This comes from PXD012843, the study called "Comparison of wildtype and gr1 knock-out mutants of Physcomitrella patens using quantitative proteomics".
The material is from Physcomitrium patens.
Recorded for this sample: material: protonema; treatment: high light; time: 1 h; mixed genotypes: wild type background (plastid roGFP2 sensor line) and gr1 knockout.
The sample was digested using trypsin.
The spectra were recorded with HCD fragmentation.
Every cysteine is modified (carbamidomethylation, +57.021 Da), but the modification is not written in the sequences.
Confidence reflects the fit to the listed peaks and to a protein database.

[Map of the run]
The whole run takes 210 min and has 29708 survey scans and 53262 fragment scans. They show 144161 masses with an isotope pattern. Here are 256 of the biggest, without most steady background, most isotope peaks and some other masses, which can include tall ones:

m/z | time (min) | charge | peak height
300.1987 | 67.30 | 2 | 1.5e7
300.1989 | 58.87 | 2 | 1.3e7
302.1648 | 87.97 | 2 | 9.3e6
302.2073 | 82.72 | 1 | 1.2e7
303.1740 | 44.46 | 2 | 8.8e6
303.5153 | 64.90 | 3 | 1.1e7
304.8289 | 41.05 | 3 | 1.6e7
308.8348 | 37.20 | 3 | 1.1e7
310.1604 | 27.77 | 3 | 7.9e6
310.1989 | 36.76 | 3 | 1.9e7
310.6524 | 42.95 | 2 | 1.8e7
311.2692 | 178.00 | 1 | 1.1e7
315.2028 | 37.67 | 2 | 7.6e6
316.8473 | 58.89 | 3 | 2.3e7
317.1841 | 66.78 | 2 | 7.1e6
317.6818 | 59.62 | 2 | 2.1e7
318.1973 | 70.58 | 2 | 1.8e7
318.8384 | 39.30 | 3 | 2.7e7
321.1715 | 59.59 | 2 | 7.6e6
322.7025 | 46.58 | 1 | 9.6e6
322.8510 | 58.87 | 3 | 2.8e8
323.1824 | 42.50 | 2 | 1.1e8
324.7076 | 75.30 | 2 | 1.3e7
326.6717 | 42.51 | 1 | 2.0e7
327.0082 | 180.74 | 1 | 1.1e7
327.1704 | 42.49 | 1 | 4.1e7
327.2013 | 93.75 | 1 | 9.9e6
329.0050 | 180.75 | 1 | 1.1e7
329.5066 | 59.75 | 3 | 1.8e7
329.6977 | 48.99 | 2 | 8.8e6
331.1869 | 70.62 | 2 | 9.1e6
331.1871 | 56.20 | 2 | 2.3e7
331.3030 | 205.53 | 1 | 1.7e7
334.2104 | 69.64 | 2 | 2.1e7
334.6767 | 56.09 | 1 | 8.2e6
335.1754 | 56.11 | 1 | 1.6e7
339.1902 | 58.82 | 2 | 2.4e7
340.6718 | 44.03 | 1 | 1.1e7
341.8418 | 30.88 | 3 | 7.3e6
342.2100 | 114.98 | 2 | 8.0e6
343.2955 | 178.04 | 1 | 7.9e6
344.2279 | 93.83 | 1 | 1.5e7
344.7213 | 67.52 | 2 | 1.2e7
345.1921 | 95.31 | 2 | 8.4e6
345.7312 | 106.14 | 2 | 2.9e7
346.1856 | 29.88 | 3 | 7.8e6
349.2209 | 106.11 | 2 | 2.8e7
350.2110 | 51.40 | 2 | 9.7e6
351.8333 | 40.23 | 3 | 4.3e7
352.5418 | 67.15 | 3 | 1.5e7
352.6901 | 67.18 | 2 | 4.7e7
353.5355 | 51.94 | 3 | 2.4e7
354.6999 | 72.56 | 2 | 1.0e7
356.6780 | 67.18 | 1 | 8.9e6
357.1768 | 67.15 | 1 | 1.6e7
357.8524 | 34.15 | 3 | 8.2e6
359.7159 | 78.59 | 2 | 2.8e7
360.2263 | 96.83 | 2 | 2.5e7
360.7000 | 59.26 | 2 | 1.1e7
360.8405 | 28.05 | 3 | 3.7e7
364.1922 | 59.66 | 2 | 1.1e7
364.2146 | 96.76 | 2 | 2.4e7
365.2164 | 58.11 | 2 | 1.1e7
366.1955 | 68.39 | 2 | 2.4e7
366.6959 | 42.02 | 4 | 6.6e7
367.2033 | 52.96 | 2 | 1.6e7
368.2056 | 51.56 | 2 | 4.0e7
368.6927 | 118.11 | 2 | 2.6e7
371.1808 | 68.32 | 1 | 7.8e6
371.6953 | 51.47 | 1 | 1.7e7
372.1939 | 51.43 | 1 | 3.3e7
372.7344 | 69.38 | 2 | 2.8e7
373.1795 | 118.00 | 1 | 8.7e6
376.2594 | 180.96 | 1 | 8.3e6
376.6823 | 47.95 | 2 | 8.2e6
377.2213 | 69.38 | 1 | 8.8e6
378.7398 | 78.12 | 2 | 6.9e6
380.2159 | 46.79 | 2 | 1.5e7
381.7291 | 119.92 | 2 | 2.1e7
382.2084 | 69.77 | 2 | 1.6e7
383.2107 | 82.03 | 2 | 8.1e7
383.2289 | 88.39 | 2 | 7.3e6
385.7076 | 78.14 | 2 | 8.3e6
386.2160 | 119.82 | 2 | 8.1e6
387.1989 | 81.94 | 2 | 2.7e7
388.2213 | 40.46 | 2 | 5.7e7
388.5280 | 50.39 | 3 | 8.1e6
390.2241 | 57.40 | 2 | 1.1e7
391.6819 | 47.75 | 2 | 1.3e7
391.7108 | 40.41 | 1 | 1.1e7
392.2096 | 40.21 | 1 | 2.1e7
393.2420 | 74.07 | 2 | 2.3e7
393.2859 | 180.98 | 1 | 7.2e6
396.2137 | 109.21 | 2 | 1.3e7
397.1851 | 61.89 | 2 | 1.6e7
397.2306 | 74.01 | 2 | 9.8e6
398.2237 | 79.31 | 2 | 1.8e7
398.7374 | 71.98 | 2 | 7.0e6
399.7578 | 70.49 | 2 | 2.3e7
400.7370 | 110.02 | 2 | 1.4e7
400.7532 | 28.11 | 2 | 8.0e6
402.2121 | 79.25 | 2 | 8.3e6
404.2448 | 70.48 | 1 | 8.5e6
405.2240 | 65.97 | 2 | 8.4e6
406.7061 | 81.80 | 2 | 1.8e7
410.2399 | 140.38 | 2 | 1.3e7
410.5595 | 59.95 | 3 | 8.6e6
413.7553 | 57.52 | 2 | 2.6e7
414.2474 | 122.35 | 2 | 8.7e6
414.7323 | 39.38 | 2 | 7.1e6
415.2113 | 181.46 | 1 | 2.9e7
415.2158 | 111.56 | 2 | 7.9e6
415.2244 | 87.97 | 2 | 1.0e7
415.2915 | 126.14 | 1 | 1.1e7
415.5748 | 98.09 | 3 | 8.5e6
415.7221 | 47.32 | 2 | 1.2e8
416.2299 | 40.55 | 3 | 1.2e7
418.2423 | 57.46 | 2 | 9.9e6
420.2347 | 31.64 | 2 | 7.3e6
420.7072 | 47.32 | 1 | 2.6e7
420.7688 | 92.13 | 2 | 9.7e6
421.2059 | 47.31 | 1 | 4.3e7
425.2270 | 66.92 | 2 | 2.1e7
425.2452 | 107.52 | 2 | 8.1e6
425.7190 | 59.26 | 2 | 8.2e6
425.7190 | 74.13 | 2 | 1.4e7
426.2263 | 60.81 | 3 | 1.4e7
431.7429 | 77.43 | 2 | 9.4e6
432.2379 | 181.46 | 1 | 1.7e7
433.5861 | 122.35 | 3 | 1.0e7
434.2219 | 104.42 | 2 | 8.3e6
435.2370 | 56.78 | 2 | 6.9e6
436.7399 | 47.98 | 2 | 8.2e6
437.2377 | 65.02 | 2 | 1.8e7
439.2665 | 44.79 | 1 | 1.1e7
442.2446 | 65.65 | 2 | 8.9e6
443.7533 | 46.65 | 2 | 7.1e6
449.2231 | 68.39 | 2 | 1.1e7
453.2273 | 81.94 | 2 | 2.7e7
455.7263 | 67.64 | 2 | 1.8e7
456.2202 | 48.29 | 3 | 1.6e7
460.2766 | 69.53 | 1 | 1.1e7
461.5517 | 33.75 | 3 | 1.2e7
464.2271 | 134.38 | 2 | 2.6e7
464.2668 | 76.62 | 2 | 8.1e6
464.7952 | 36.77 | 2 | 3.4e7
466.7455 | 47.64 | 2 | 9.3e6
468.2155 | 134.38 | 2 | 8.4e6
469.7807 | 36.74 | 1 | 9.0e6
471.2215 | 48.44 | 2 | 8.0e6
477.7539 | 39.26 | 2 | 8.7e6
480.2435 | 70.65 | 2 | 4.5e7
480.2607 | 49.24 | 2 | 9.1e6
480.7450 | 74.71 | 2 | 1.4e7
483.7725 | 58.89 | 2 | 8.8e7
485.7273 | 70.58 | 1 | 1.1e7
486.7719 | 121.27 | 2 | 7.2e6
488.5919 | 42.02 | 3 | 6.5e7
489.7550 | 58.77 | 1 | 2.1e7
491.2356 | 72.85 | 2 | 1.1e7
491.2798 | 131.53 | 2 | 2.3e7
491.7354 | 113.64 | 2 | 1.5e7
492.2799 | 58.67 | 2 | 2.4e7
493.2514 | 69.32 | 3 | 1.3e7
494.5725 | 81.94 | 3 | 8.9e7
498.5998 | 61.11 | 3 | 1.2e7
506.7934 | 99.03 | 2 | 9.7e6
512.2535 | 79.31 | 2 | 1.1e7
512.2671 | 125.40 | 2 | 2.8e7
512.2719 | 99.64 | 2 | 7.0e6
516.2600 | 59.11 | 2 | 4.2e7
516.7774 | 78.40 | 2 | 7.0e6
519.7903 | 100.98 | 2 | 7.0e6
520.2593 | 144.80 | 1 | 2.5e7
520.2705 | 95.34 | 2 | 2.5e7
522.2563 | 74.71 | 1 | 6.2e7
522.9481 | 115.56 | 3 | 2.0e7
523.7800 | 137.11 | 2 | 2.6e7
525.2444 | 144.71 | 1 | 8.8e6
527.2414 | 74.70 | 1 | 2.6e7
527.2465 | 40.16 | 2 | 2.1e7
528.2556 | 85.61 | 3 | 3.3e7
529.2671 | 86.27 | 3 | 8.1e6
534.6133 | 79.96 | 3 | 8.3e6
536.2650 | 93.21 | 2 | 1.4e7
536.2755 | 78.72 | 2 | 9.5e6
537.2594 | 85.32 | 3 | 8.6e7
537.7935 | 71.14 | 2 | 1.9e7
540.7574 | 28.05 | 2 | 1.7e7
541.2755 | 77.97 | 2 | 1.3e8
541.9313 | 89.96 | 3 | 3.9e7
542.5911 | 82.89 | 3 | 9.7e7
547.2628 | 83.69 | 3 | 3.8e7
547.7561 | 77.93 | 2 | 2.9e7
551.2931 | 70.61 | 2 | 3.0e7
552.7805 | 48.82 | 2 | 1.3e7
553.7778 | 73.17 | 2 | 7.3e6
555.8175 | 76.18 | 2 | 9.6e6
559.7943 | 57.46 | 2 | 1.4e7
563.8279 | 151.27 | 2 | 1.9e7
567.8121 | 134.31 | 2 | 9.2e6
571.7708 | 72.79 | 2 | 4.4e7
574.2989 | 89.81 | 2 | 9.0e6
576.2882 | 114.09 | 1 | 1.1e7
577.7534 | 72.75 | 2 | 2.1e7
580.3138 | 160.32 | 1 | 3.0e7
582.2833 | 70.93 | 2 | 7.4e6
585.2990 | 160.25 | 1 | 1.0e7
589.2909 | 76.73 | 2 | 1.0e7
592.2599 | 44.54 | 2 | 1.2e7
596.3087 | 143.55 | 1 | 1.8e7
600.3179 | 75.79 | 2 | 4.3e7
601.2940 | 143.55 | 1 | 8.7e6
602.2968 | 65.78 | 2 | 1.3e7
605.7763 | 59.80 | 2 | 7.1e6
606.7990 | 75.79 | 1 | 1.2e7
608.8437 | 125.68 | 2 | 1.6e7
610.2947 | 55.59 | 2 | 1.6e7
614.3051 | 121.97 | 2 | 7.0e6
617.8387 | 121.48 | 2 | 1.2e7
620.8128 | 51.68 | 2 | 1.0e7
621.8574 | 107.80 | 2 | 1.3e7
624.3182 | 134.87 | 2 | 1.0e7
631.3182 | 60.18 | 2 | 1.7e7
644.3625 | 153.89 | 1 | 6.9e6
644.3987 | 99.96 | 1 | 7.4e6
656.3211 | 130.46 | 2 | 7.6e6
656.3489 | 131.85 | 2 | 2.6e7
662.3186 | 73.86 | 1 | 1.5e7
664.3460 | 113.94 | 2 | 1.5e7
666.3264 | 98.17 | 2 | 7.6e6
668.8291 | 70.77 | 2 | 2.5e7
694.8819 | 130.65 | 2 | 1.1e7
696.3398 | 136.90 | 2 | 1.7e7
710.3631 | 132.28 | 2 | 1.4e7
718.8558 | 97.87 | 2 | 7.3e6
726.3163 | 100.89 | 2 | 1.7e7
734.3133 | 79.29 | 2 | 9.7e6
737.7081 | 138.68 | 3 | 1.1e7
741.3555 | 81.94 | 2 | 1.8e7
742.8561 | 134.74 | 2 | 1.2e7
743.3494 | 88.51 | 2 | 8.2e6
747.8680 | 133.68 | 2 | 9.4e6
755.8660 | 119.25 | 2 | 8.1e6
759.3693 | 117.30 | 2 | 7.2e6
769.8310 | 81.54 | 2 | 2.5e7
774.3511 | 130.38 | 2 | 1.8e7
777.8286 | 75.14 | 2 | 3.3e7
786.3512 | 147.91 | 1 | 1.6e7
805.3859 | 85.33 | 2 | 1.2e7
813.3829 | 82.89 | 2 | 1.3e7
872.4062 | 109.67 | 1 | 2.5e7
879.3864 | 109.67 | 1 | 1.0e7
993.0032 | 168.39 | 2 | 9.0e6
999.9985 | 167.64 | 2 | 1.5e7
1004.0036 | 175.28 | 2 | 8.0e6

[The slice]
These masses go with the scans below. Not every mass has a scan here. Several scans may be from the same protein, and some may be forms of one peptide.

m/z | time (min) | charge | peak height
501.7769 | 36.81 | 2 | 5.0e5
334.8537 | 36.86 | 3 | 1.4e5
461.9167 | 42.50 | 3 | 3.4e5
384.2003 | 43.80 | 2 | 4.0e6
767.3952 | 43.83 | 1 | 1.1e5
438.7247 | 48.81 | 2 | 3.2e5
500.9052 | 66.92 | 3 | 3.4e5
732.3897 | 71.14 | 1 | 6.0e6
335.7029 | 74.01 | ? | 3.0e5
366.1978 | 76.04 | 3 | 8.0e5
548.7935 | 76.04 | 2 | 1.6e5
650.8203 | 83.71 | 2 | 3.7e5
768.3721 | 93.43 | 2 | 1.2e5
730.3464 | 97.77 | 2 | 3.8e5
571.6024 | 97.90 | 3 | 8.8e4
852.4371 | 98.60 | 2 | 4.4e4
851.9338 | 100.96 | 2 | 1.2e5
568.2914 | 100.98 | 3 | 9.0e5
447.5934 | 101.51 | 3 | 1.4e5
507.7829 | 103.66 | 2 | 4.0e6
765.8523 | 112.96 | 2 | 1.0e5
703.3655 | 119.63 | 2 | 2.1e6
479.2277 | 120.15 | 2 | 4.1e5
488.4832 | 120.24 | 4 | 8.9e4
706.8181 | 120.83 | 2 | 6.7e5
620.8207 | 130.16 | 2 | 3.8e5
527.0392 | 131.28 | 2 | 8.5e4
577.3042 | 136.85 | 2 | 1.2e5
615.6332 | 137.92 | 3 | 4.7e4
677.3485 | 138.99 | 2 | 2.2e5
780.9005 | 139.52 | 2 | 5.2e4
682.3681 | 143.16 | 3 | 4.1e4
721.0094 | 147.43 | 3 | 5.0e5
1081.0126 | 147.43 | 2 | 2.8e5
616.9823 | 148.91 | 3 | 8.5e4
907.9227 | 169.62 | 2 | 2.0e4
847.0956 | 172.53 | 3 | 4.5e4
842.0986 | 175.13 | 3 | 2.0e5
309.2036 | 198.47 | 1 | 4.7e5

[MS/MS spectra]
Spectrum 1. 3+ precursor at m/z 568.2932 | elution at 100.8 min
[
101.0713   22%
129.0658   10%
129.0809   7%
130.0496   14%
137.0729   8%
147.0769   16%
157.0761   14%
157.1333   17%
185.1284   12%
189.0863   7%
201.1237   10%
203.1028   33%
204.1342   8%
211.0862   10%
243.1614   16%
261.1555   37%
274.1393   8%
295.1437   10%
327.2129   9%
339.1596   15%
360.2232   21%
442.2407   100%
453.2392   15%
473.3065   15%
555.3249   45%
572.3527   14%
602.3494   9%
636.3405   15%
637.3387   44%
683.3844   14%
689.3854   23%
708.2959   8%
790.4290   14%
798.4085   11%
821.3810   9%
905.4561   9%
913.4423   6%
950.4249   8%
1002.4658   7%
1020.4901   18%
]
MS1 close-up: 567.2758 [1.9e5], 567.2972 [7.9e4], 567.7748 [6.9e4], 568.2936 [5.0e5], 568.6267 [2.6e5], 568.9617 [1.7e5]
Peak annotations:
  204.1342 y2
  261.1555 y3
  360.2232 y4
  473.3065 y5
  602.3494 y6
  689.3854 y7
  790.4290 y8
  905.4561 y9
  1020.4901 y10
  327.2129 b3
  442.2407 b4
  555.3249 b5
  683.3844 b6
  798.4085 b7
  913.4423 b8
  1002.4658 y10-H2O
  189.0863 int. TS
  101.0713 immonium Q
Best candidate: RVADIQDDTSEIVGGK, probability 99%
From: Lipoxygenase (LOC112292817, A4ZFY7)

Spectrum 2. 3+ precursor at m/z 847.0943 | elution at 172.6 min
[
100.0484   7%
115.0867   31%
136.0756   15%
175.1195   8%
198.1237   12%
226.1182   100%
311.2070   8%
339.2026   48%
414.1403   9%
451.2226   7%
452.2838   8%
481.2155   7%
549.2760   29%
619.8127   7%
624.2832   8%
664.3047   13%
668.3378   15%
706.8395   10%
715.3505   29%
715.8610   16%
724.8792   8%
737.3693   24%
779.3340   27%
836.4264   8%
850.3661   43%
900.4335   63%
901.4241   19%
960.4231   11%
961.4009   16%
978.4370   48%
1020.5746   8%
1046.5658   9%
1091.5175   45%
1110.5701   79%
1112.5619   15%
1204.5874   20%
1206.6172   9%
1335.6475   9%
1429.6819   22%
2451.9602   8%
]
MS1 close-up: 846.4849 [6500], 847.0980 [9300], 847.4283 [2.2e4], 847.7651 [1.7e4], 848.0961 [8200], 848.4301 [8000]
Peak annotations:
  175.1195 y1
  549.2760 y4
  664.3047 y5
  779.3340 y6
  850.3661 y7
  978.4370 y8
  1091.5175 y9
  1204.5874 y10
  1429.6819 y12
  715.3505 y12++
  414.1403 b3
  624.2832 b5
  737.3693 b6
  900.4335 b7
  1110.5701 b9
  668.3378 b11++
  724.8792 b12++
  960.4231 y8-H2O
  961.4009 y8-NH3
  706.8395 y12-NH3++
  836.4264 b7-CH4SO
  1046.5658 b9-CH4SO
  198.1237 int. PQ-CO
  226.1182 int. PQ
  339.2026 int. LPQ
  452.2838 int. LPQL
  136.0756 immonium Y
Best candidate: M(ox)EHPLLYPLPQLLQADDTSWR, probability 98%
From: a variant or close relative of Lipoxygenase (LOC112292817, A4ZFY7)

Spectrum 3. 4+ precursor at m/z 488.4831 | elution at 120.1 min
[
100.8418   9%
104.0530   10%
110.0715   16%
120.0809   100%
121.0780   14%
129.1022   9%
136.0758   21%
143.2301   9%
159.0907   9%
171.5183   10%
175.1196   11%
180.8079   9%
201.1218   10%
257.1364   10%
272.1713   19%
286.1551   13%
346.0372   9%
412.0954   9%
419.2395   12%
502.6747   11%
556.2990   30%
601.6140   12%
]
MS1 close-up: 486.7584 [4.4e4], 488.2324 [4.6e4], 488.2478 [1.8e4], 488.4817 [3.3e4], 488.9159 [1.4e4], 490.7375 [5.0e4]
Peak annotations:
  175.1196 y1
  272.1713 y2
  419.2395 y3
  556.2990 y4
  601.6140 y15+++
  104.0530 immonium M
  110.0715 immonium H
  120.0809 immonium F
  136.0758 immonium Y
Best candidate: FERPNLGGNDMYHFPR at M+1, probability 85%
From: a variant or close relative of Lipoxygenase (LOC112292817, A4ZFY7)

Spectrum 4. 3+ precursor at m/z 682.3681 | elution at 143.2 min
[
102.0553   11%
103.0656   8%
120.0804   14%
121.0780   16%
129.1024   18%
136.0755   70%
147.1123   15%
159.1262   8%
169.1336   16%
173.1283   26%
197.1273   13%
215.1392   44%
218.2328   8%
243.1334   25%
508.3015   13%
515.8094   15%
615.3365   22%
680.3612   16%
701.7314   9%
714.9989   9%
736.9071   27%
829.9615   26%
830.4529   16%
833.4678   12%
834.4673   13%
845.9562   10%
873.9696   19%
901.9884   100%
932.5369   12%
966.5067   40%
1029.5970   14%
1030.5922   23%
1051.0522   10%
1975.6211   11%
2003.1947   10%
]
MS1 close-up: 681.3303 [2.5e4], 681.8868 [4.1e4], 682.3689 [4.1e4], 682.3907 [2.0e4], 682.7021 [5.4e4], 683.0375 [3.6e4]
Peak annotations:
  508.3015 y8++
  680.3612 y12++
  736.9071 y13++
  829.9615 y15++
  901.9884 y17++
  966.5067 y18++
  243.1334 b2
  215.1392 a2
  102.0553 immonium E
Best candidate: IEGSSVLSAADREELSIIR, probability 90%
From: Suppressor of forked domain-containing protein (LOC112277924, A0A2K1L1J2)

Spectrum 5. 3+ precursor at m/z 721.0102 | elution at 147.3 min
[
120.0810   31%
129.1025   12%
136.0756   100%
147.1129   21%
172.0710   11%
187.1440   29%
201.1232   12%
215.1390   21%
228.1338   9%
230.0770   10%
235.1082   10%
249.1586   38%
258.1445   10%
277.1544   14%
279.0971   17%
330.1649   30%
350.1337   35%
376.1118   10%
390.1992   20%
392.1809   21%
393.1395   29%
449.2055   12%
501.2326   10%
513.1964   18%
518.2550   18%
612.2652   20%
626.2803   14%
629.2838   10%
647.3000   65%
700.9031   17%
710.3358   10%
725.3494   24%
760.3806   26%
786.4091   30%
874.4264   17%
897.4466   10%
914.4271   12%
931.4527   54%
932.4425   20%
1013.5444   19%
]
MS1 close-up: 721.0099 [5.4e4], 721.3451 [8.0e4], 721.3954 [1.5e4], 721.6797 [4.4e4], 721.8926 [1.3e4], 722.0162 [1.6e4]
Peak annotations:
  147.1129 y1
  390.1992 y3
  518.2550 y4
  647.3000 y5
  760.3806 y6
  874.4264 y7
  931.4527 y8
  277.1544 b2
  392.1809 b3
  626.2803 b5
  725.3494 b6
  129.1025 y1-H2O
  258.1445 y2-H2O
  501.2326 y4-NH3
  629.2838 y5-H2O
  914.4271 y8-NH3
  249.1586 a2
  172.0710 int. GN
  228.1338 int. NI
  230.0770 int. ND
  235.1082 int. YA
  279.0971 int. YD
  350.1337 int. DYA
  393.1395 int. YND
  449.2055 int. DYAV
  513.1964 int. YDYA
  136.0756 immonium Y
Best candidate: IYDYAVYNDLGNIEQNEK, probability 99%
From: a variant or close relative of Lipoxygenase (LOC112292817, A4ZFY7)

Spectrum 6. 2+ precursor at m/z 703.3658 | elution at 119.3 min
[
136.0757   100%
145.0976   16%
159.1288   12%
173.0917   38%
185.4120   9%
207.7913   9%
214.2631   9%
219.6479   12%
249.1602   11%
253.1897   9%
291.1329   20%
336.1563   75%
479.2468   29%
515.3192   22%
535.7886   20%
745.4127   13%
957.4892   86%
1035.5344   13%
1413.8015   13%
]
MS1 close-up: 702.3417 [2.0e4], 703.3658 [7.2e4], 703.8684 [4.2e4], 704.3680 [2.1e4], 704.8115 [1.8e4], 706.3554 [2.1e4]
Peak annotations:
  515.3192 y5
  745.4127 y7
  957.4892 y9
  479.2468 y9++
  535.7886 y10++
  173.0917 b2
  336.1563 b3
  145.0976 a2
  136.0757 immonium Y
Best candidate: TAYLPDETPASLK, probability 90%
From: Lipoxygenase (LOC112292817, A4ZFY7)

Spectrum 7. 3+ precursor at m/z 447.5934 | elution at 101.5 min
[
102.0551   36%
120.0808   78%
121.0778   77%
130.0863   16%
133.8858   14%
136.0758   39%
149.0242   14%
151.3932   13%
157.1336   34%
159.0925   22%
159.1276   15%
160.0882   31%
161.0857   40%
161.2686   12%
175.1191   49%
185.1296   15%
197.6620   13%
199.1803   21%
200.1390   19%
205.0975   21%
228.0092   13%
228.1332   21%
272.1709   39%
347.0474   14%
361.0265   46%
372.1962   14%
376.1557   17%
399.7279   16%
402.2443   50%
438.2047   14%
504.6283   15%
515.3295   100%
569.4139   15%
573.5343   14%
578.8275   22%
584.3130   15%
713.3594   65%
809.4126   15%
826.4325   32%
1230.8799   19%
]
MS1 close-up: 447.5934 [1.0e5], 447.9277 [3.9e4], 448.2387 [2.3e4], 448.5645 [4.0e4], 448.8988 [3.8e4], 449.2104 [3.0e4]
Peak annotations:
  175.1191 y1
  402.2443 y3
  515.3295 y4
  578.8275 y9++
  185.1296 b2
  584.3130 b5
  713.3594 b6
  826.4325 b7
  809.4126 b7-NH3
  157.1336 a2
  102.0551 immonium E
Best candidate: ALRDQELINLR, probability 99%
From: Lipoxygenase (LOC112292817, A4ZFY7)

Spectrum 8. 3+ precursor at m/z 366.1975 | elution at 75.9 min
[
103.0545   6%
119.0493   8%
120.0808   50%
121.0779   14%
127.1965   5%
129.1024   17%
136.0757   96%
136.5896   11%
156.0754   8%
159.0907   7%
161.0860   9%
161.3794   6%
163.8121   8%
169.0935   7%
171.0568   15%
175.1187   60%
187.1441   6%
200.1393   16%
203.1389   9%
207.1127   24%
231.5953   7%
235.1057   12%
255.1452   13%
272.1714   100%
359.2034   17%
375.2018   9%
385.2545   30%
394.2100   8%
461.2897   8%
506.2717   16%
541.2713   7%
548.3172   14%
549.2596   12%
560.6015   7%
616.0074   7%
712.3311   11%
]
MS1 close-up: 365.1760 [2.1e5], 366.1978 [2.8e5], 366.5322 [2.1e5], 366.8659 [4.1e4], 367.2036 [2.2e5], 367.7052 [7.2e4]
Peak annotations:
  175.1187 y1
  272.1714 y2
  136.5896 y2++
  385.2545 y3
  548.3172 y4
  549.2596 b5
  712.3311 b6
  255.1452 y2-NH3
  120.0808 immonium F
  136.0757 immonium Y
Best candidate: TKGDFYIPR, probability 98%
From: a variant or close relative of Lipoxygenase (LOC112292817, A4ZFY7)

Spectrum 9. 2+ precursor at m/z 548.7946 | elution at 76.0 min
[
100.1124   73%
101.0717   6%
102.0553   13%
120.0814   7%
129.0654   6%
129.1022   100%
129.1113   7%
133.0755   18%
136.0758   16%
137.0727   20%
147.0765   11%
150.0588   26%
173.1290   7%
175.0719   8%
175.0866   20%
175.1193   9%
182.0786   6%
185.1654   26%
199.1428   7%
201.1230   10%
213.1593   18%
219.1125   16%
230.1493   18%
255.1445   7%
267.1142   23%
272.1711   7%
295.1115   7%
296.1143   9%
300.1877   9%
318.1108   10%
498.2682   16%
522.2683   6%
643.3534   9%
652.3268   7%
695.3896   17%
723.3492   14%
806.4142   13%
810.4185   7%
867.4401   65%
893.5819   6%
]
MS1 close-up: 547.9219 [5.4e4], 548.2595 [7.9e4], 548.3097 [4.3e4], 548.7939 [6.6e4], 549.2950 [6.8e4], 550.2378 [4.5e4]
Peak annotations:
  175.1193 y1
  272.1711 y2
  695.3896 y5
  810.4185 y6
  867.4401 y7
  498.2682 y8++
  230.1493 b2
  255.1445 y2-NH3
  120.0814 immonium F
  136.0758 immonium Y
Best candidate: TKGDFYIPR, probability 99%
From: a variant or close relative of Lipoxygenase (LOC112292817, A4ZFY7)

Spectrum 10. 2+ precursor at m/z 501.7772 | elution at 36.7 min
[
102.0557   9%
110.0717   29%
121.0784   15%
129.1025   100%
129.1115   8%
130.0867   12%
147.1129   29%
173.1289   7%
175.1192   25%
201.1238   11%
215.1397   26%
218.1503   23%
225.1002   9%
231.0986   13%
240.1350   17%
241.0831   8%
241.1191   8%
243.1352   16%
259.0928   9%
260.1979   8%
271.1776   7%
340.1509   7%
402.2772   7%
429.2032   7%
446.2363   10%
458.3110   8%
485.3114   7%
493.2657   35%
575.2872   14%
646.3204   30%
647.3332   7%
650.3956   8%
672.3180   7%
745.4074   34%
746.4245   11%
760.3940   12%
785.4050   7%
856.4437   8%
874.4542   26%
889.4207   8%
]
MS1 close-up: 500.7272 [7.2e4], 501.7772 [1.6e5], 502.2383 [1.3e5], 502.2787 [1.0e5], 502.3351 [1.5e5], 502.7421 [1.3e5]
Peak annotations:
  147.1129 y1
  218.1503 y2
  745.4074 y7
  874.4542 y8
  672.3180 b6
  785.4050 b7
  856.4437 b8
  129.1025 y1-H2O
  130.0867 y1-NH3
  201.1238 y2-NH3
  240.1350 b2-H2O
  241.1191 b2-NH3
  493.2657 prec-NH3++
  102.0557 immonium E
Best candidate: KEVEDALAK, probability 99%
From: Pyruvate dehydrogenase E1 component subunit alpha (LOC112281163, A9TC13)

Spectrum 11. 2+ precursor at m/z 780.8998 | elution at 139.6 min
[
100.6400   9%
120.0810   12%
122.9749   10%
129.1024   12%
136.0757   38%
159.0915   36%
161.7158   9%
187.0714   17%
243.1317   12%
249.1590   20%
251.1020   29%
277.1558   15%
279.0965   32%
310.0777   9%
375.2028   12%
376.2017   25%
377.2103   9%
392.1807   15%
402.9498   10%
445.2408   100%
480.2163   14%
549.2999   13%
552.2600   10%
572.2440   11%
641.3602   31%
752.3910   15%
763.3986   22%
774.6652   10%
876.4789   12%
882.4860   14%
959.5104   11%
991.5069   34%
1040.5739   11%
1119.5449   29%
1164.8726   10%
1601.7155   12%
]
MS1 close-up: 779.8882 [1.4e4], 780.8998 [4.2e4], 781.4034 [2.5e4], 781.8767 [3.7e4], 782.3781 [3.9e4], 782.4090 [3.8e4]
Peak annotations:
  445.2408 y5
  641.3602 y7
  1040.5739 y11
  279.0965 b2
  392.1807 b3
  129.1024 y1-H2O
  752.3910 y8-NH3
  251.1020 a2
  243.1317 int. LE
  249.1590 int. YL-CO
  277.1558 int. YL
  136.0757 immonium Y
Best candidate: DYLESALQPVPGSGK, probability 90%
From: GB1/RHD3-type G domain-containing protein (LOC112280097, A0A2K1KU91)
Probably co-isolated: GEAWQDLDVSSSIR/2 at m/z 781.88, with b2 187.0714, y5 549.2999, b5 572.2440, y8 876.4789, y9 991.5069

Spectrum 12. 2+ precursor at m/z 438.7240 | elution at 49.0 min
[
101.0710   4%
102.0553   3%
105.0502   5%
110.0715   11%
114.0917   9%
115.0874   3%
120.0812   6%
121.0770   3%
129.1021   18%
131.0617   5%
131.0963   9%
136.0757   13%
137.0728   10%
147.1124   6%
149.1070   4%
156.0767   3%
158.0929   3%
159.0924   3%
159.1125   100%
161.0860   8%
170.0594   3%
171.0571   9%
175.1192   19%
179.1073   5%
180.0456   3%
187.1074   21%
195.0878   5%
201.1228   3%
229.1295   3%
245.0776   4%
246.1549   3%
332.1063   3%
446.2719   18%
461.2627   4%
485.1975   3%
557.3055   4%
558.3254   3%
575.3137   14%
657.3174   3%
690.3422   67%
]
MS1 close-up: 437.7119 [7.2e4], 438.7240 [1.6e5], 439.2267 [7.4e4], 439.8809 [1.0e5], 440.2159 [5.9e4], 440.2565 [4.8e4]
Peak annotations:
  175.1192 y1
  246.1549 y2
  446.2719 y4
  575.3137 y5
  690.3422 y6
  187.1074 b2
  158.0929 y1-NH3
  229.1295 y2-NH3
  557.3055 y5-H2O
  159.1125 a2
  201.1228 int. SL
  245.0776 int. DE
  332.1063 int. DES
  102.0553 immonium E
Best candidate: SVDESLAR, probability 99%
From: NADP-dependent oxidoreductase domain-containing protein (LOC112284227, A9TD50)

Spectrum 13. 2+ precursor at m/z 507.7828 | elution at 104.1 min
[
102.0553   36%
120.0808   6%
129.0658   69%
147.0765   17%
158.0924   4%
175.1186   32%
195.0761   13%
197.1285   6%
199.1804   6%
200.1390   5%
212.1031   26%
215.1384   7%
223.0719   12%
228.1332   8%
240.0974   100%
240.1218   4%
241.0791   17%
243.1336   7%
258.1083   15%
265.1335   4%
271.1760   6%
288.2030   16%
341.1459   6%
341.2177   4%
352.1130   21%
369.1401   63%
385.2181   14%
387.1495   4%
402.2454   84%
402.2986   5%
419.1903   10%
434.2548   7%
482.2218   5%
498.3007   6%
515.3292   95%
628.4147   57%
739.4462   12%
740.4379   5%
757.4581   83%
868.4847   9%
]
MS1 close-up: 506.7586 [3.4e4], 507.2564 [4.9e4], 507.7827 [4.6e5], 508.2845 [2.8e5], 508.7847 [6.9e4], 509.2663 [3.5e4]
Peak annotations:
  175.1186 y1
  288.2030 y2
  402.2454 y3
  515.3292 y4
  628.4147 y5
  757.4581 y6
  258.1083 b2
  387.1495 b3
  158.0924 y1-NH3
  271.1760 y2-NH3
  385.2181 y3-NH3
  498.3007 y4-NH3
  739.4462 y6-H2O
  868.4847 y7-NH3
  434.2548 y7-H2O++
  240.0974 b2-H2O
  241.0791 b2-NH3
  369.1401 b3-H2O
  482.2218 b4-H2O
  102.0553 a1
  200.1390 int. IN-CO
  215.1384 int. EL-CO
  228.1332 int. IN
  243.1336 int. EL
  341.2177 int. LIN
Best candidate: EQELINLR, probability 99%
From: a variant or close relative of Lipoxygenase (LOC112292817, A4ZFY7)

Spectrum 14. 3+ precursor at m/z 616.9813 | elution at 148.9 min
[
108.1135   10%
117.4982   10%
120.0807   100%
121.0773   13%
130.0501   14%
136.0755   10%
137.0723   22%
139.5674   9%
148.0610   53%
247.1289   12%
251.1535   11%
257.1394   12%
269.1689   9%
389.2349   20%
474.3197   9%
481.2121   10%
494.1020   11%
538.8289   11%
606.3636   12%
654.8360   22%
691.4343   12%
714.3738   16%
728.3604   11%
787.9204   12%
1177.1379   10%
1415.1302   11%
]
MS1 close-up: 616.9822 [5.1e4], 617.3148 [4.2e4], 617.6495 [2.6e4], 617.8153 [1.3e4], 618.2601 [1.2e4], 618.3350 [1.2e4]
Peak annotations:
  148.0610 y1
  247.1289 y2
  606.3636 b5
  654.8360 b12++
  728.3604 b13++
  130.0501 y1-H2O
  120.0807 immonium F
Best candidate: ELLHLQPHPEGGFFVE, probability 90%
From: DUF985 domain-containing protein (LOC112286688, A0A2K1K493)

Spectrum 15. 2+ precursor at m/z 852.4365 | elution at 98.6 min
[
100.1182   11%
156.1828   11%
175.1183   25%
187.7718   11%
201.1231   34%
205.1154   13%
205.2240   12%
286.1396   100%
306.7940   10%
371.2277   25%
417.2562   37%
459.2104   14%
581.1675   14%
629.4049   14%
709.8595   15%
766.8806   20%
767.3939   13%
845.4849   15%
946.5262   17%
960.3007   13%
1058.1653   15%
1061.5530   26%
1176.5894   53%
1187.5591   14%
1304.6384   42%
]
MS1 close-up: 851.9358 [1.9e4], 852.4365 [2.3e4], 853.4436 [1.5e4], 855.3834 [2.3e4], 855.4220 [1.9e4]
Peak annotations:
  175.1183 y1
  417.2562 y4
  629.4049 y6
  845.4849 y8
  946.5262 y9
  1061.5530 y10
  1176.5894 y11
  1304.6384 y12
  766.8806 y14++
  286.1396 b3
  1187.5591 b11
Best candidate: VADIQDDTSEIVGGKR at M+1, probability 99%
From: Lipoxygenase (LOC112292817, A4ZFY7)

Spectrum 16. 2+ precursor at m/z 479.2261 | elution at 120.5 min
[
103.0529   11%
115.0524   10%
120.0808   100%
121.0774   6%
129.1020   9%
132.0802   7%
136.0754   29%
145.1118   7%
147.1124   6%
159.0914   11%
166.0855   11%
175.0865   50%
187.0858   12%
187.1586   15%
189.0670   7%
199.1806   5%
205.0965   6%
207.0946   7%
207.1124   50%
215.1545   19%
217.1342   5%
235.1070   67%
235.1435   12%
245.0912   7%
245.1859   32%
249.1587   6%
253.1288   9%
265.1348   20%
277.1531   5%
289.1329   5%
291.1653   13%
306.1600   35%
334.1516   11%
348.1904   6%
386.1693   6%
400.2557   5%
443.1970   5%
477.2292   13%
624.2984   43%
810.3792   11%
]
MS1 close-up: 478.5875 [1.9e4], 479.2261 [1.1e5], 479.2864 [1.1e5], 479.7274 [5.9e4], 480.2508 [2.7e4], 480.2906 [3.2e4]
Peak annotations:
  147.1124 y1
  291.1653 y3
  477.2292 y5
  624.2984 y6
  810.3792 y7
  334.1516 b2
  129.1020 y1-H2O
  306.1600 a2
  120.0808 immonium F
  159.0914 immonium W
Best candidate: FWFGEGSK, probability 99%
From: Dirigent protein (LOC112282276, A0A2K1KKR4)

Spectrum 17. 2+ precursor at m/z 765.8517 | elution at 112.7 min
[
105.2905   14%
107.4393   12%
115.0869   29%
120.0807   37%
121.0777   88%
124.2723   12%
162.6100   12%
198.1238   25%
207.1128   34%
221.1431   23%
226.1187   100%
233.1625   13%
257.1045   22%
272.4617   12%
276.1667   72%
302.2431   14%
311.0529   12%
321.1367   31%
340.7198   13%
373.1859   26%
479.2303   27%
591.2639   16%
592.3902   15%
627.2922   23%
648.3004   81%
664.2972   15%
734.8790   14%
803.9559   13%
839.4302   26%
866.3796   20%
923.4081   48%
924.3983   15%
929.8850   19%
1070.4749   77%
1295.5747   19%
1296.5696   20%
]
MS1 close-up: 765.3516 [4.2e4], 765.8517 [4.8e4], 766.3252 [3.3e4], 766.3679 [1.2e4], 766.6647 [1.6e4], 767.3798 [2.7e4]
Peak annotations:
  276.1667 y2
  866.3796 y8
  1070.4749 y10
  1295.5747 y12
  648.3004 y12++
  664.2972 b6
  923.4081 b9
  373.1859 y3-H2O
  591.2639 y11-NH3++
  207.1128 a2
  198.1238 int. PQ-CO
  226.1187 int. PQ
  120.0807 immonium F
  1296.5696 y12 isotope
Best candidate: SFPQFGTTGDTDTR at M+1, probability 80%
From: Chitin-binding type-1 domain-containing protein (LOC112283224, A0A2K1KDT1), if the peptide is right

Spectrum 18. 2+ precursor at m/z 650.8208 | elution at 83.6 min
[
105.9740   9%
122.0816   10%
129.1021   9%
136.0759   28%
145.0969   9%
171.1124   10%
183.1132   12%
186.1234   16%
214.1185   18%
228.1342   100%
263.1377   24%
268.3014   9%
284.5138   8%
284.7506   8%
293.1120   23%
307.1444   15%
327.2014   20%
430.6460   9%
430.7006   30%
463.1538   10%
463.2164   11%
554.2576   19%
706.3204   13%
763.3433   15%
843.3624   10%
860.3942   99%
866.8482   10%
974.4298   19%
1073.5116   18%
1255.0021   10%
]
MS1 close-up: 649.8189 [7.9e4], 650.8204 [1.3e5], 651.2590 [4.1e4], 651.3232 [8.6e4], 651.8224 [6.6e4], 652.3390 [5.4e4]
Peak annotations:
  307.1444 y2
  706.3204 y6
  763.3433 y7
  860.3942 y8
  430.7006 y8++
  974.4298 y9
  1073.5116 y10
  228.1342 b2
  327.2014 b3
  129.1021 y1-H2O
  843.3624 y8-NH3
  186.1234 int. NV-CO
  214.1185 int. NV
  554.2576 int. PGGNLD
Best candidate: LNVNPGGNLDCK, probability 99%
From: Chitin-binding type-1 domain-containing protein (LOC112283224, A0A2K1KDT1)

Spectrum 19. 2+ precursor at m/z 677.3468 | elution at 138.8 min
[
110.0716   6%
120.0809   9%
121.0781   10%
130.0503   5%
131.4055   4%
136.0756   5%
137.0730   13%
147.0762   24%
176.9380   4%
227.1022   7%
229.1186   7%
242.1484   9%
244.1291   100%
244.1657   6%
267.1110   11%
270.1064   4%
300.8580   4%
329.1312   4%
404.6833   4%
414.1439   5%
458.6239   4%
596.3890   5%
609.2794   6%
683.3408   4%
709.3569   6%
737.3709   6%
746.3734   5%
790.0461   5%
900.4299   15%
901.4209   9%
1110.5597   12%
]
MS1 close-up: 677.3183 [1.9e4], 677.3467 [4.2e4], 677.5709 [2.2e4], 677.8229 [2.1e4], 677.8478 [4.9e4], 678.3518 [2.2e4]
Against scan 2, this peptide measures about 1185.58 Da lighter. Shared peaks include scan 2's b3, b6, b7 and b9.
Peak annotations:
  147.0762 y1
  244.1291 y2
  414.1439 b3
  737.3709 b6
  900.4299 b7
  1110.5597 b9
  130.0503 y1-NH3
  227.1022 y2-NH3
  267.1110 int. EH
  110.0716 immonium H
  136.0756 immonium Y
Best candidate: M(ox)EHPLLYPLPQ, probability 99%
From: a variant or close relative of Lipoxygenase (LOC112292817, A4ZFY7)

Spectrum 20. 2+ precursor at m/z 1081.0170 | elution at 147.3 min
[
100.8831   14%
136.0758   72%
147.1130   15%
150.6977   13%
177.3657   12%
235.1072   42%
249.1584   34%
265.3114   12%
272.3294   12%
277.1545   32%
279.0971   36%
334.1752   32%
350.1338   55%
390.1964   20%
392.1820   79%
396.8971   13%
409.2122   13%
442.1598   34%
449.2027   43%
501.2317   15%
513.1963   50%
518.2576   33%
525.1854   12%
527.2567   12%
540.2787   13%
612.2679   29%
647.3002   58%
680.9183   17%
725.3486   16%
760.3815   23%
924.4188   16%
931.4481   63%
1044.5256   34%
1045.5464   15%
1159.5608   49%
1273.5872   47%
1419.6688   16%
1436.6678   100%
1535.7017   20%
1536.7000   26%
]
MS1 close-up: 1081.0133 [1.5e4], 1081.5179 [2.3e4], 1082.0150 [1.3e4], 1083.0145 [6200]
Same neutral mass as scan 5, at another charge and at about the same time. Shared peaks include scan 5's b3, b6, y1, y3, y4, y5, y6 and y8.
Peak annotations:
  147.1130 y1
  390.1964 y3
  518.2576 y4
  647.3002 y5
  760.3815 y6
  931.4481 y8
  1044.5256 y9
  1159.5608 y10
  1436.6678 y12
  277.1545 b2
  392.1820 b3
  725.3486 b6
  501.2317 y4-NH3
  249.1584 a2
  235.1072 int. YA
  279.0971 int. YD
  334.1752 int. YAV
  350.1338 int. DYA
  442.1598 int. YDY
  449.2027 int. DYAV
  513.1963 int. YDYA
  136.0758 immonium Y
Best candidate: IYDYAVYNDLGNIEQNEK, probability 90%
From: a variant or close relative of Lipoxygenase (LOC112292817, A4ZFY7)

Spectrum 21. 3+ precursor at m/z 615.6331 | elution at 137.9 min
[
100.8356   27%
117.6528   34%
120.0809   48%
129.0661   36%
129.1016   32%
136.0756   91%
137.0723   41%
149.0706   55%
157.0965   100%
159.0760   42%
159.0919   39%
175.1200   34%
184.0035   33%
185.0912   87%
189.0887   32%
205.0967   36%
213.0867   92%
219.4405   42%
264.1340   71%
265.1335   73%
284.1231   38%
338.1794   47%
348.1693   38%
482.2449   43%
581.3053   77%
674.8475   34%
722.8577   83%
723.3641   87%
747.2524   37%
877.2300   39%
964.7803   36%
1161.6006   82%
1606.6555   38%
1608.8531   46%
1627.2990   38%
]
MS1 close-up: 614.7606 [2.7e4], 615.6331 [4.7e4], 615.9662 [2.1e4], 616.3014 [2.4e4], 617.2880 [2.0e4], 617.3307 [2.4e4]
Peak annotations:
  175.1200 y1
  338.1794 y2
  1161.6006 y9
  581.3053 y9++
  722.8577 y12++
  189.0887 a2
  284.1231 int. PDA
  120.0809 immonium F
  136.0756 immonium Y
  723.3641 y12++ isotope
Best candidate: ESPSPDAPELFSHIYR, probability 80%
From: Pyruvate dehydrogenase E1 component subunit alpha (LOC112281163, A9TC13), if the peptide is right

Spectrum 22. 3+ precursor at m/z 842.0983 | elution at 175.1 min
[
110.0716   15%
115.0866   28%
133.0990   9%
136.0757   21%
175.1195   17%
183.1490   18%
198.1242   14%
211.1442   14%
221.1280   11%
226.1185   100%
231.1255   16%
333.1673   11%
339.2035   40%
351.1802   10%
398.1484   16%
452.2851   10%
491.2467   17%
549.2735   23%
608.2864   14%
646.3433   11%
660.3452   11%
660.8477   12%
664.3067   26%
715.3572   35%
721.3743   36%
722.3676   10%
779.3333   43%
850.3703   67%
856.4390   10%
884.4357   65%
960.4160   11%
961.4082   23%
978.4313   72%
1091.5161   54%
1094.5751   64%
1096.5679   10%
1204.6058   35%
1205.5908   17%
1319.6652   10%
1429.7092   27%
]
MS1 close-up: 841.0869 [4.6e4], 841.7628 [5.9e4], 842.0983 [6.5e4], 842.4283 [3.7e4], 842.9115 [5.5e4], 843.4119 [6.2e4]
Peak annotations:
  175.1195 y1
  549.2735 y4
  664.3067 y5
  779.3333 y6
  850.3703 y7
  978.4313 y8
  1091.5161 y9
  1204.6058 y10
  1429.7092 y12
  715.3572 y12++
  398.1484 b3
  608.2864 b5
  721.3743 b6
  884.4357 b7
  491.2467 b8++
  1094.5751 b9
  660.3452 b11++
  960.4160 y8-H2O
  961.4082 y8-NH3
  856.4390 a7
  183.1490 int. PL-CO
  198.1242 int. PQ-CO
  211.1442 int. PL
  226.1185 int. PQ
  339.2035 int. LPQ
  452.2851 int. LPQL
  110.0716 immonium H
  136.0757 immonium Y
  660.8477 b11++ isotope
Best candidate: MEHPLLYPLPQLLQADDTSWR at M+1, probability 99%
From: a variant or close relative of Lipoxygenase (LOC112292817, A4ZFY7)

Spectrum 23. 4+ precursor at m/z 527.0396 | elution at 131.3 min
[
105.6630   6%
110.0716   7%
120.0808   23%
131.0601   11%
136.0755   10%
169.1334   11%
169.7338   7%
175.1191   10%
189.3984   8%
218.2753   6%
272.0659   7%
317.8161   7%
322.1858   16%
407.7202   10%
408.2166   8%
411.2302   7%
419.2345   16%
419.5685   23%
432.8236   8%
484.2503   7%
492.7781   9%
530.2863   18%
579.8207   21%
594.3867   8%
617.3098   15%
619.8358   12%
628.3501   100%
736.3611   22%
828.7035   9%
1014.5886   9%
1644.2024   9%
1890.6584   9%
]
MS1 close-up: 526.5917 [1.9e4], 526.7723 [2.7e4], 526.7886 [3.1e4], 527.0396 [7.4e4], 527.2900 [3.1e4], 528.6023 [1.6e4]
Peak annotations:
  175.1191 y1
  322.1858 y2
  530.2863 y8++
  579.8207 y9++
  628.3501 y10++
  419.2345 y10+++
  736.3611 b6
  619.8358 y10-NH3++
  110.0716 immonium H
  120.0808 immonium F
  419.5685 y10+++ isotope
Best candidate: LQHLDEIPVNQLRPEFR at M+1, probability 90%
From: GB1/RHD3-type G domain-containing protein (LOC112280097, A0A2K1KU91)

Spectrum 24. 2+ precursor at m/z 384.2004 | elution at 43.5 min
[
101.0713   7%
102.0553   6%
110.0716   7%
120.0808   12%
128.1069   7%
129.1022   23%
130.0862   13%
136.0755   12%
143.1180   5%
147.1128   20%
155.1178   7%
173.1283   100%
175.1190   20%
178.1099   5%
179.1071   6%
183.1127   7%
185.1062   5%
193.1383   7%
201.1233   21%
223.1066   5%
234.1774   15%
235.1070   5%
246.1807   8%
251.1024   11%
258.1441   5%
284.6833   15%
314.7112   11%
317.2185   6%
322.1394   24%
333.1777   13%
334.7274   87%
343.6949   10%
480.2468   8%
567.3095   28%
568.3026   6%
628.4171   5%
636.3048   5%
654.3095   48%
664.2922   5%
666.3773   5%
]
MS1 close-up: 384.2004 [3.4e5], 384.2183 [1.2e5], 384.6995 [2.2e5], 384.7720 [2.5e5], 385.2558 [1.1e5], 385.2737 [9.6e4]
Peak annotations:
  147.1128 y1
  333.1777 y3
  480.2468 y4
  654.3095 y6
  201.1233 b2
  129.1022 y1-H2O
  130.0862 y1-NH3
  258.1441 y2-H2O
  636.3048 y6-H2O
  183.1127 b2-H2O
  173.1283 a2
  235.1070 int. SF
  322.1394 int. SSF
  102.0553 immonium E
  120.0808 immonium F
Best candidate: LSSFGEK, probability 90%
From: Lipoxygenase (LOC112292817, A4ZFY7)

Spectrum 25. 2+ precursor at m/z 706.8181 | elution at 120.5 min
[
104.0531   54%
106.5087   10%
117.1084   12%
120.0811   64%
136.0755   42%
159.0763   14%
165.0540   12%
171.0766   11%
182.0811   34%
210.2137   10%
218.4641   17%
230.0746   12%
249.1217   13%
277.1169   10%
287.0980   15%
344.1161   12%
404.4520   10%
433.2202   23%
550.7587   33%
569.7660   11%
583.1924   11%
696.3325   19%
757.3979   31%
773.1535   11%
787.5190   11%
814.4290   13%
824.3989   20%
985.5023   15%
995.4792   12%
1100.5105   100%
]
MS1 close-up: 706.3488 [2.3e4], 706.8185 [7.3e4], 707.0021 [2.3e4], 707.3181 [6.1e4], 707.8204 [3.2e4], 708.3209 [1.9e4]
Peak annotations:
  182.0811 y1
  277.1169 b2
  433.2202 b3
  757.3979 b6
  814.4290 b7
  1100.5105 b10
  550.7587 b10++
  249.1217 a2
  230.0746 int. ND
  287.0980 int. GND
  104.0531 immonium M
  120.0811 immonium F
  136.0755 immonium Y
Best candidate: FERPNLGGNDMY, probability 99%
From: a variant or close relative of Lipoxygenase (LOC112292817, A4ZFY7)

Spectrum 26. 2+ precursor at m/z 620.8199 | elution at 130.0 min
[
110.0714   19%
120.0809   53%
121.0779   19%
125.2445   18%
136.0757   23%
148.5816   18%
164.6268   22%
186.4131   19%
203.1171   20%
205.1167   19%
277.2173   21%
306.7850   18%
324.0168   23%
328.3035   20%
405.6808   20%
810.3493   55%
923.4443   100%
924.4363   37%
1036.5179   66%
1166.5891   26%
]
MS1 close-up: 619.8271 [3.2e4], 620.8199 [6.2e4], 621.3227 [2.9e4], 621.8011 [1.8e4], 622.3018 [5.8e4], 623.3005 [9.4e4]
Peak annotations:
  205.1167 y2
  810.3493 b7
  405.6808 b7++
  923.4443 b8
  1036.5179 b9
  110.0714 immonium H
  120.0809 immonium F
Best candidate: NAHPNEFLLVS, probability 65%
From: Lipoxygenase (LOC112292817, A4ZFY7), if the peptide is right

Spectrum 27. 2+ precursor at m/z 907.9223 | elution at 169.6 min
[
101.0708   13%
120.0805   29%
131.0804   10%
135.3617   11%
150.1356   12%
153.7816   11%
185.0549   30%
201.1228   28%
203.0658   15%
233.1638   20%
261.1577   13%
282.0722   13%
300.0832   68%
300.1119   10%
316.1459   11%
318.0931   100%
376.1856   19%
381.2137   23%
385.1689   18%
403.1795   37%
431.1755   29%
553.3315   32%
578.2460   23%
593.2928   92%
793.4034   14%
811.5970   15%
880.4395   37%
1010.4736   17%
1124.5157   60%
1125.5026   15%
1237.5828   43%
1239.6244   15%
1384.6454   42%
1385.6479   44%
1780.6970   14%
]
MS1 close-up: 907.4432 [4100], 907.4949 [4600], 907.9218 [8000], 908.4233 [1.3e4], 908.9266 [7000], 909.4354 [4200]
Peak annotations:
  381.2137 y3
  593.2928 y5
  793.4034 y7
  880.4395 y8
  1124.5157 y10
  1237.5828 y11
  1384.6454 y12
  203.0658 b2
  318.0931 b3
  431.1755 b4
  578.2460 b5
  185.0549 b2-H2O
  300.0832 b3-H2O
  403.1795 a4
  201.1228 int. SL
  233.1638 int. IF-CO
  261.1577 int. IF
  376.1856 int. DIF
  120.0805 immonium F
  1385.6479 y12 isotope
Best candidate: DSDIFLDESSLPDSFK, probability 99%
From: DUF985 domain-containing protein (LOC112286688, A0A2K1K493)

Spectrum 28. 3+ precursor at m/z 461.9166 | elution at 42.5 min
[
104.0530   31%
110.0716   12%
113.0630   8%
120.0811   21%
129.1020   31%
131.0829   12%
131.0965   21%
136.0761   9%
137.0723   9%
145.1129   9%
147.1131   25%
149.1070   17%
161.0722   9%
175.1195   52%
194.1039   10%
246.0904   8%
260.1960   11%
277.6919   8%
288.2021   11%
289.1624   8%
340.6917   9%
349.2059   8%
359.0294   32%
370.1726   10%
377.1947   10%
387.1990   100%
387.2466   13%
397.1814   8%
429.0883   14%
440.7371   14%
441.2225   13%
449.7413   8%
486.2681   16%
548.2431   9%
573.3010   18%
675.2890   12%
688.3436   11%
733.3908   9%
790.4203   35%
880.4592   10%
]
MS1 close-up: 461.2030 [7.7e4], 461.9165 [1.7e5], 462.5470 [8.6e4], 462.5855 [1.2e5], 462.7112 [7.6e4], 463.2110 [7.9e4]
Peak annotations:
  175.1195 y1
  387.1990 y3
  194.1039 y3++
  486.2681 y4
  573.3010 y5
  349.2059 b6++
  449.7413 b8++
  370.1726 y3-NH3
  340.6917 b6-NH3++
  880.4592 b8-H2O
  440.7371 b8-H2O++
Best candidate: KRPSLDNSVPDR, probability 90%
From: Suppressor of forked domain-containing protein (LOC112277924, A0A2K1L1J2)

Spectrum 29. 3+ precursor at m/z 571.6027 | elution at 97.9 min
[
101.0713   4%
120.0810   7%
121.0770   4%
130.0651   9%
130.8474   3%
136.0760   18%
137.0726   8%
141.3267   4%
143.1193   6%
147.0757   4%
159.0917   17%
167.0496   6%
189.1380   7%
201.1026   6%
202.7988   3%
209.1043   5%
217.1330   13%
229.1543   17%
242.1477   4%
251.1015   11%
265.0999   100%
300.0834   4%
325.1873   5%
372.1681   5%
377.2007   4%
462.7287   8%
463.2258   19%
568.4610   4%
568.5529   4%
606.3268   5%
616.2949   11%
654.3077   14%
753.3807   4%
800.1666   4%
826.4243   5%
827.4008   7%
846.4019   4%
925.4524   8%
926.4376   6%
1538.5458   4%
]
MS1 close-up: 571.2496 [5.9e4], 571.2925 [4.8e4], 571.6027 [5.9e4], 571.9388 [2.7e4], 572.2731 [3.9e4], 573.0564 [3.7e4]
Peak annotations:
  377.2007 y3
  654.3077 y5
  753.3807 y6
  209.1043 b2
  372.1681 b3
  136.0760 immonium Y
  159.0917 immonium W
Best candidate: AHYVTN(deam)SWVYNTEK, probability 60%
From: Lipoxygenase (LOC112292817, A4ZFY7), if the peptide is right

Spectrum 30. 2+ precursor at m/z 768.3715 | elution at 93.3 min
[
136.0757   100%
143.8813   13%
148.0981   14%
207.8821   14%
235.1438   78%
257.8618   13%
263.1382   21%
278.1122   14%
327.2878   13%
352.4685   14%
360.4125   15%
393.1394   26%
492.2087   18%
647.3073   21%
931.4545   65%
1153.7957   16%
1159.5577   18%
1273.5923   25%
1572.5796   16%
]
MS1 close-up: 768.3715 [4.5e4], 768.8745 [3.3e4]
Relative to scan 20, the neutral mass is about 625.29 Da lighter. Recurring here: scan 20's y5, y8 and y10.
Peak annotations:
  647.3073 y5
  931.4545 y8
  1159.5577 y10
  1273.5923 y11
  263.1382 b2
  492.2087 b4
  235.1438 a2
  278.1122 int. YN
  393.1394 int. YND
  136.0757 immonium Y
Best candidate: VYNDLGNIEQNEK, probability 90%
From: a variant or close relative of Lipoxygenase (LOC112292817, A4ZFY7)

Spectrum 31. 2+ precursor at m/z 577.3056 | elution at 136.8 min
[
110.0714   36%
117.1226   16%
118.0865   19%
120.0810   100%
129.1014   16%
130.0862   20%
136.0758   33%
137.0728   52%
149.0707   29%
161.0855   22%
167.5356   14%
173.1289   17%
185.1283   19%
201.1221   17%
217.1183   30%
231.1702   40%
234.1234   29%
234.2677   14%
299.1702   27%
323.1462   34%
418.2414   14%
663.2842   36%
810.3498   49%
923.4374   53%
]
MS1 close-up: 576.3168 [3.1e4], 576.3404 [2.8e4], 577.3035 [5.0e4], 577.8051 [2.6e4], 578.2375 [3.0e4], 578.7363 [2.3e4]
Peak annotations:
  118.0865 y1
  231.1702 y2
  323.1462 b3
  663.2842 b6
  810.3498 b7
  923.4374 b8
  110.0714 immonium H
  120.0810 immonium F
Best candidate: NAHPNEFLLV, probability 99%
From: Lipoxygenase (LOC112292817, A4ZFY7)

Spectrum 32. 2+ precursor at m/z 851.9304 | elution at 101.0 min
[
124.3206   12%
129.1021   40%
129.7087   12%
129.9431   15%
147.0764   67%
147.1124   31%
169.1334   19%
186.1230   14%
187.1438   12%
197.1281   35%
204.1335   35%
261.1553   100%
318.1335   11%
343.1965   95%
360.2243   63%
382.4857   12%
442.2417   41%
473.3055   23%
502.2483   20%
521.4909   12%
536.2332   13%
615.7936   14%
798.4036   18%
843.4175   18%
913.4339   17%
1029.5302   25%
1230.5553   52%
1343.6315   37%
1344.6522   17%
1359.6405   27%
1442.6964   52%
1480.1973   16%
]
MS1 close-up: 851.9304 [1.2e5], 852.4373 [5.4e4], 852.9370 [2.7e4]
The same neutral mass as scan 1, at another charge and at about the same time. The peaks in common include scan 1's b4, b7, b8, y2, y3, y4 and y5.
Peak annotations:
  147.1124 y1
  204.1335 y2
  261.1553 y3
  360.2243 y4
  473.3055 y5
  442.2417 b4
  798.4036 b7
  913.4339 b8
  1230.5553 b11
  615.7936 b11++
  1343.6315 b12
  1442.6964 b13
  129.1021 y1-H2O
  186.1230 y2-H2O
  343.1965 y4-NH3
  1359.6405 y13-NH3
  843.4175 prec-NH3++
Best candidate: RVADIQDDTSEIVGGK, probability 99%
From: Lipoxygenase (LOC112292817, A4ZFY7)

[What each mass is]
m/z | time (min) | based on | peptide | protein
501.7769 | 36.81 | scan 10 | KEVEDALAK | Pyruvate dehydrogenase E1 component subunit alpha (A9TC13)
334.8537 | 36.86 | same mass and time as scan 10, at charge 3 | KEVEDALAK | Pyruvate dehydrogenase E1 component subunit alpha (A9TC13)
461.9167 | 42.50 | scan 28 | KRPSLDNSVPDR | Suppressor of forked domain-containing protein (A0A2K1L1J2)
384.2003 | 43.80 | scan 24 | LSSFGEK | Lipoxygenase (A4ZFY7)
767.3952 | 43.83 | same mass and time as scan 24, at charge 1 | LSSFGEK | Lipoxygenase (A4ZFY7)
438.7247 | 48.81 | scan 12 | SVDESLAR | NADP-dependent oxidoreductase domain-containing protein (A9TD50)
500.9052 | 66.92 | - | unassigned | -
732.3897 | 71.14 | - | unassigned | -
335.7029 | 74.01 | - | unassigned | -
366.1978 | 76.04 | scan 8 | TKGDFYIPR | a variant or close relative of Lipoxygenase (A4ZFY7)
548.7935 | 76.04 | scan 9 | TKGDFYIPR | a variant or close relative of Lipoxygenase (A4ZFY7)
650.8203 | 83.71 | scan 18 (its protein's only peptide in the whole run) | LNVNPGGNLDCK | Chitin-binding type-1 domain-containing protein (A0A2K1KDT1) (rests on one peptide)
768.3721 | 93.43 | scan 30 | VYNDLGNIEQNEK | a variant or close relative of Lipoxygenase (A4ZFY7)
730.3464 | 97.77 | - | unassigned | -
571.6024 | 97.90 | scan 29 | AHYVTN(deam)SWVYNTEK (uncertain) | Lipoxygenase (A4ZFY7), if the peptide is right
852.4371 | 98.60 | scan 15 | VADIQDDTSEIVGGKR at M+1 | Lipoxygenase (A4ZFY7)
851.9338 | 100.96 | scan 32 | RVADIQDDTSEIVGGK | Lipoxygenase (A4ZFY7)
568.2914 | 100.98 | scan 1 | RVADIQDDTSEIVGGK | Lipoxygenase (A4ZFY7)
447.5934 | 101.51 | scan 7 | ALRDQELINLR | Lipoxygenase (A4ZFY7)
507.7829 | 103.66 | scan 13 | EQELINLR | a variant or close relative of Lipoxygenase (A4ZFY7)
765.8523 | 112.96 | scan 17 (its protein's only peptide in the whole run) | SFPQFGTTGDTDTR at M+1 (uncertain) | Chitin-binding type-1 domain-containing protein (A0A2K1KDT1), if the peptide is right (rests on one peptide)
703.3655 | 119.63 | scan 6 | TAYLPDETPASLK | Lipoxygenase (A4ZFY7)
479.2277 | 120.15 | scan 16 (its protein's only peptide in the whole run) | FWFGEGSK | Dirigent protein (A0A2K1KKR4) (rests on one peptide)
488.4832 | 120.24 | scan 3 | FERPNLGGNDMYHFPR at M+1 | a variant or close relative of Lipoxygenase (A4ZFY7)
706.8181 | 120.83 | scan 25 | FERPNLGGNDMY | a variant or close relative of Lipoxygenase (A4ZFY7)
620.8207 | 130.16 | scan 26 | NAHPNEFLLVS (uncertain) | Lipoxygenase (A4ZFY7), if the peptide is right
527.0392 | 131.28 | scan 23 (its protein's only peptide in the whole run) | LQHLDEIPVNQLRPEFR at M+1 | GB1/RHD3-type G domain-containing protein (A0A2K1KU91) (rests on one peptide)
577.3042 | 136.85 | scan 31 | NAHPNEFLLV | Lipoxygenase (A4ZFY7)
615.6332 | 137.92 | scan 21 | ESPSPDAPELFSHIYR (uncertain) | Pyruvate dehydrogenase E1 component subunit alpha (A9TC13), if the peptide is right
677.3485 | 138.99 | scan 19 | M(ox)EHPLLYPLPQ | a variant or close relative of Lipoxygenase (A4ZFY7)
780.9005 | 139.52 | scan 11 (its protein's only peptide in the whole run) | DYLESALQPVPGSGK | GB1/RHD3-type G domain-containing protein (A0A2K1KU91) (rests on one peptide)
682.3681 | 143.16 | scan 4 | IEGSSVLSAADREELSIIR | Suppressor of forked domain-containing protein (A0A2K1L1J2)
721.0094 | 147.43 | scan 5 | IYDYAVYNDLGNIEQNEK | a variant or close relative of Lipoxygenase (A4ZFY7)
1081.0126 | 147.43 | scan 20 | IYDYAVYNDLGNIEQNEK | a variant or close relative of Lipoxygenase (A4ZFY7)
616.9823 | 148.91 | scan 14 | ELLHLQPHPEGGFFVE | DUF985 domain-containing protein (A0A2K1K493)
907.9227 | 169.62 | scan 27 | DSDIFLDESSLPDSFK | DUF985 domain-containing protein (A0A2K1K493)
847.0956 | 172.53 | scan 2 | M(ox)EHPLLYPLPQLLQADDTSWR | a variant or close relative of Lipoxygenase (A4ZFY7)
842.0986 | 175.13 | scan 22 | MEHPLLYPLPQLLQADDTSWR at M+1 | a variant or close relative of Lipoxygenase (A4ZFY7)
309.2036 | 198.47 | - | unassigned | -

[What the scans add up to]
- Scans 1, 2, 3, 5, 6, 7, 8, 9, 13, 15, 19, 20, 22, 24, 25, 30, 31 and 32: 14 peptides of Lipoxygenase (LOC112292817, A4ZFY7) or of its close relatives. Scans 26 and 29 may belong here too.
- Scans 4 and 28: 2 peptides of Suppressor of forked domain-containing protein (LOC112277924, A0A2K1L1J2). These scans cover residues 560-578 and 613-624 of its 740 residues.
- Scans 11 and 23: 2 peptides of GB1/RHD3-type G domain-containing protein (LOC112280097, A0A2K1KU91). These scans cover residues 243-257 and 291-307 of its 1087 residues.
- Scans 14 and 27: 2 peptides of DUF985 domain-containing protein (LOC112286688, A0A2K1K493). These scans cover residues 34-49 and 53-68 of its 215 residues.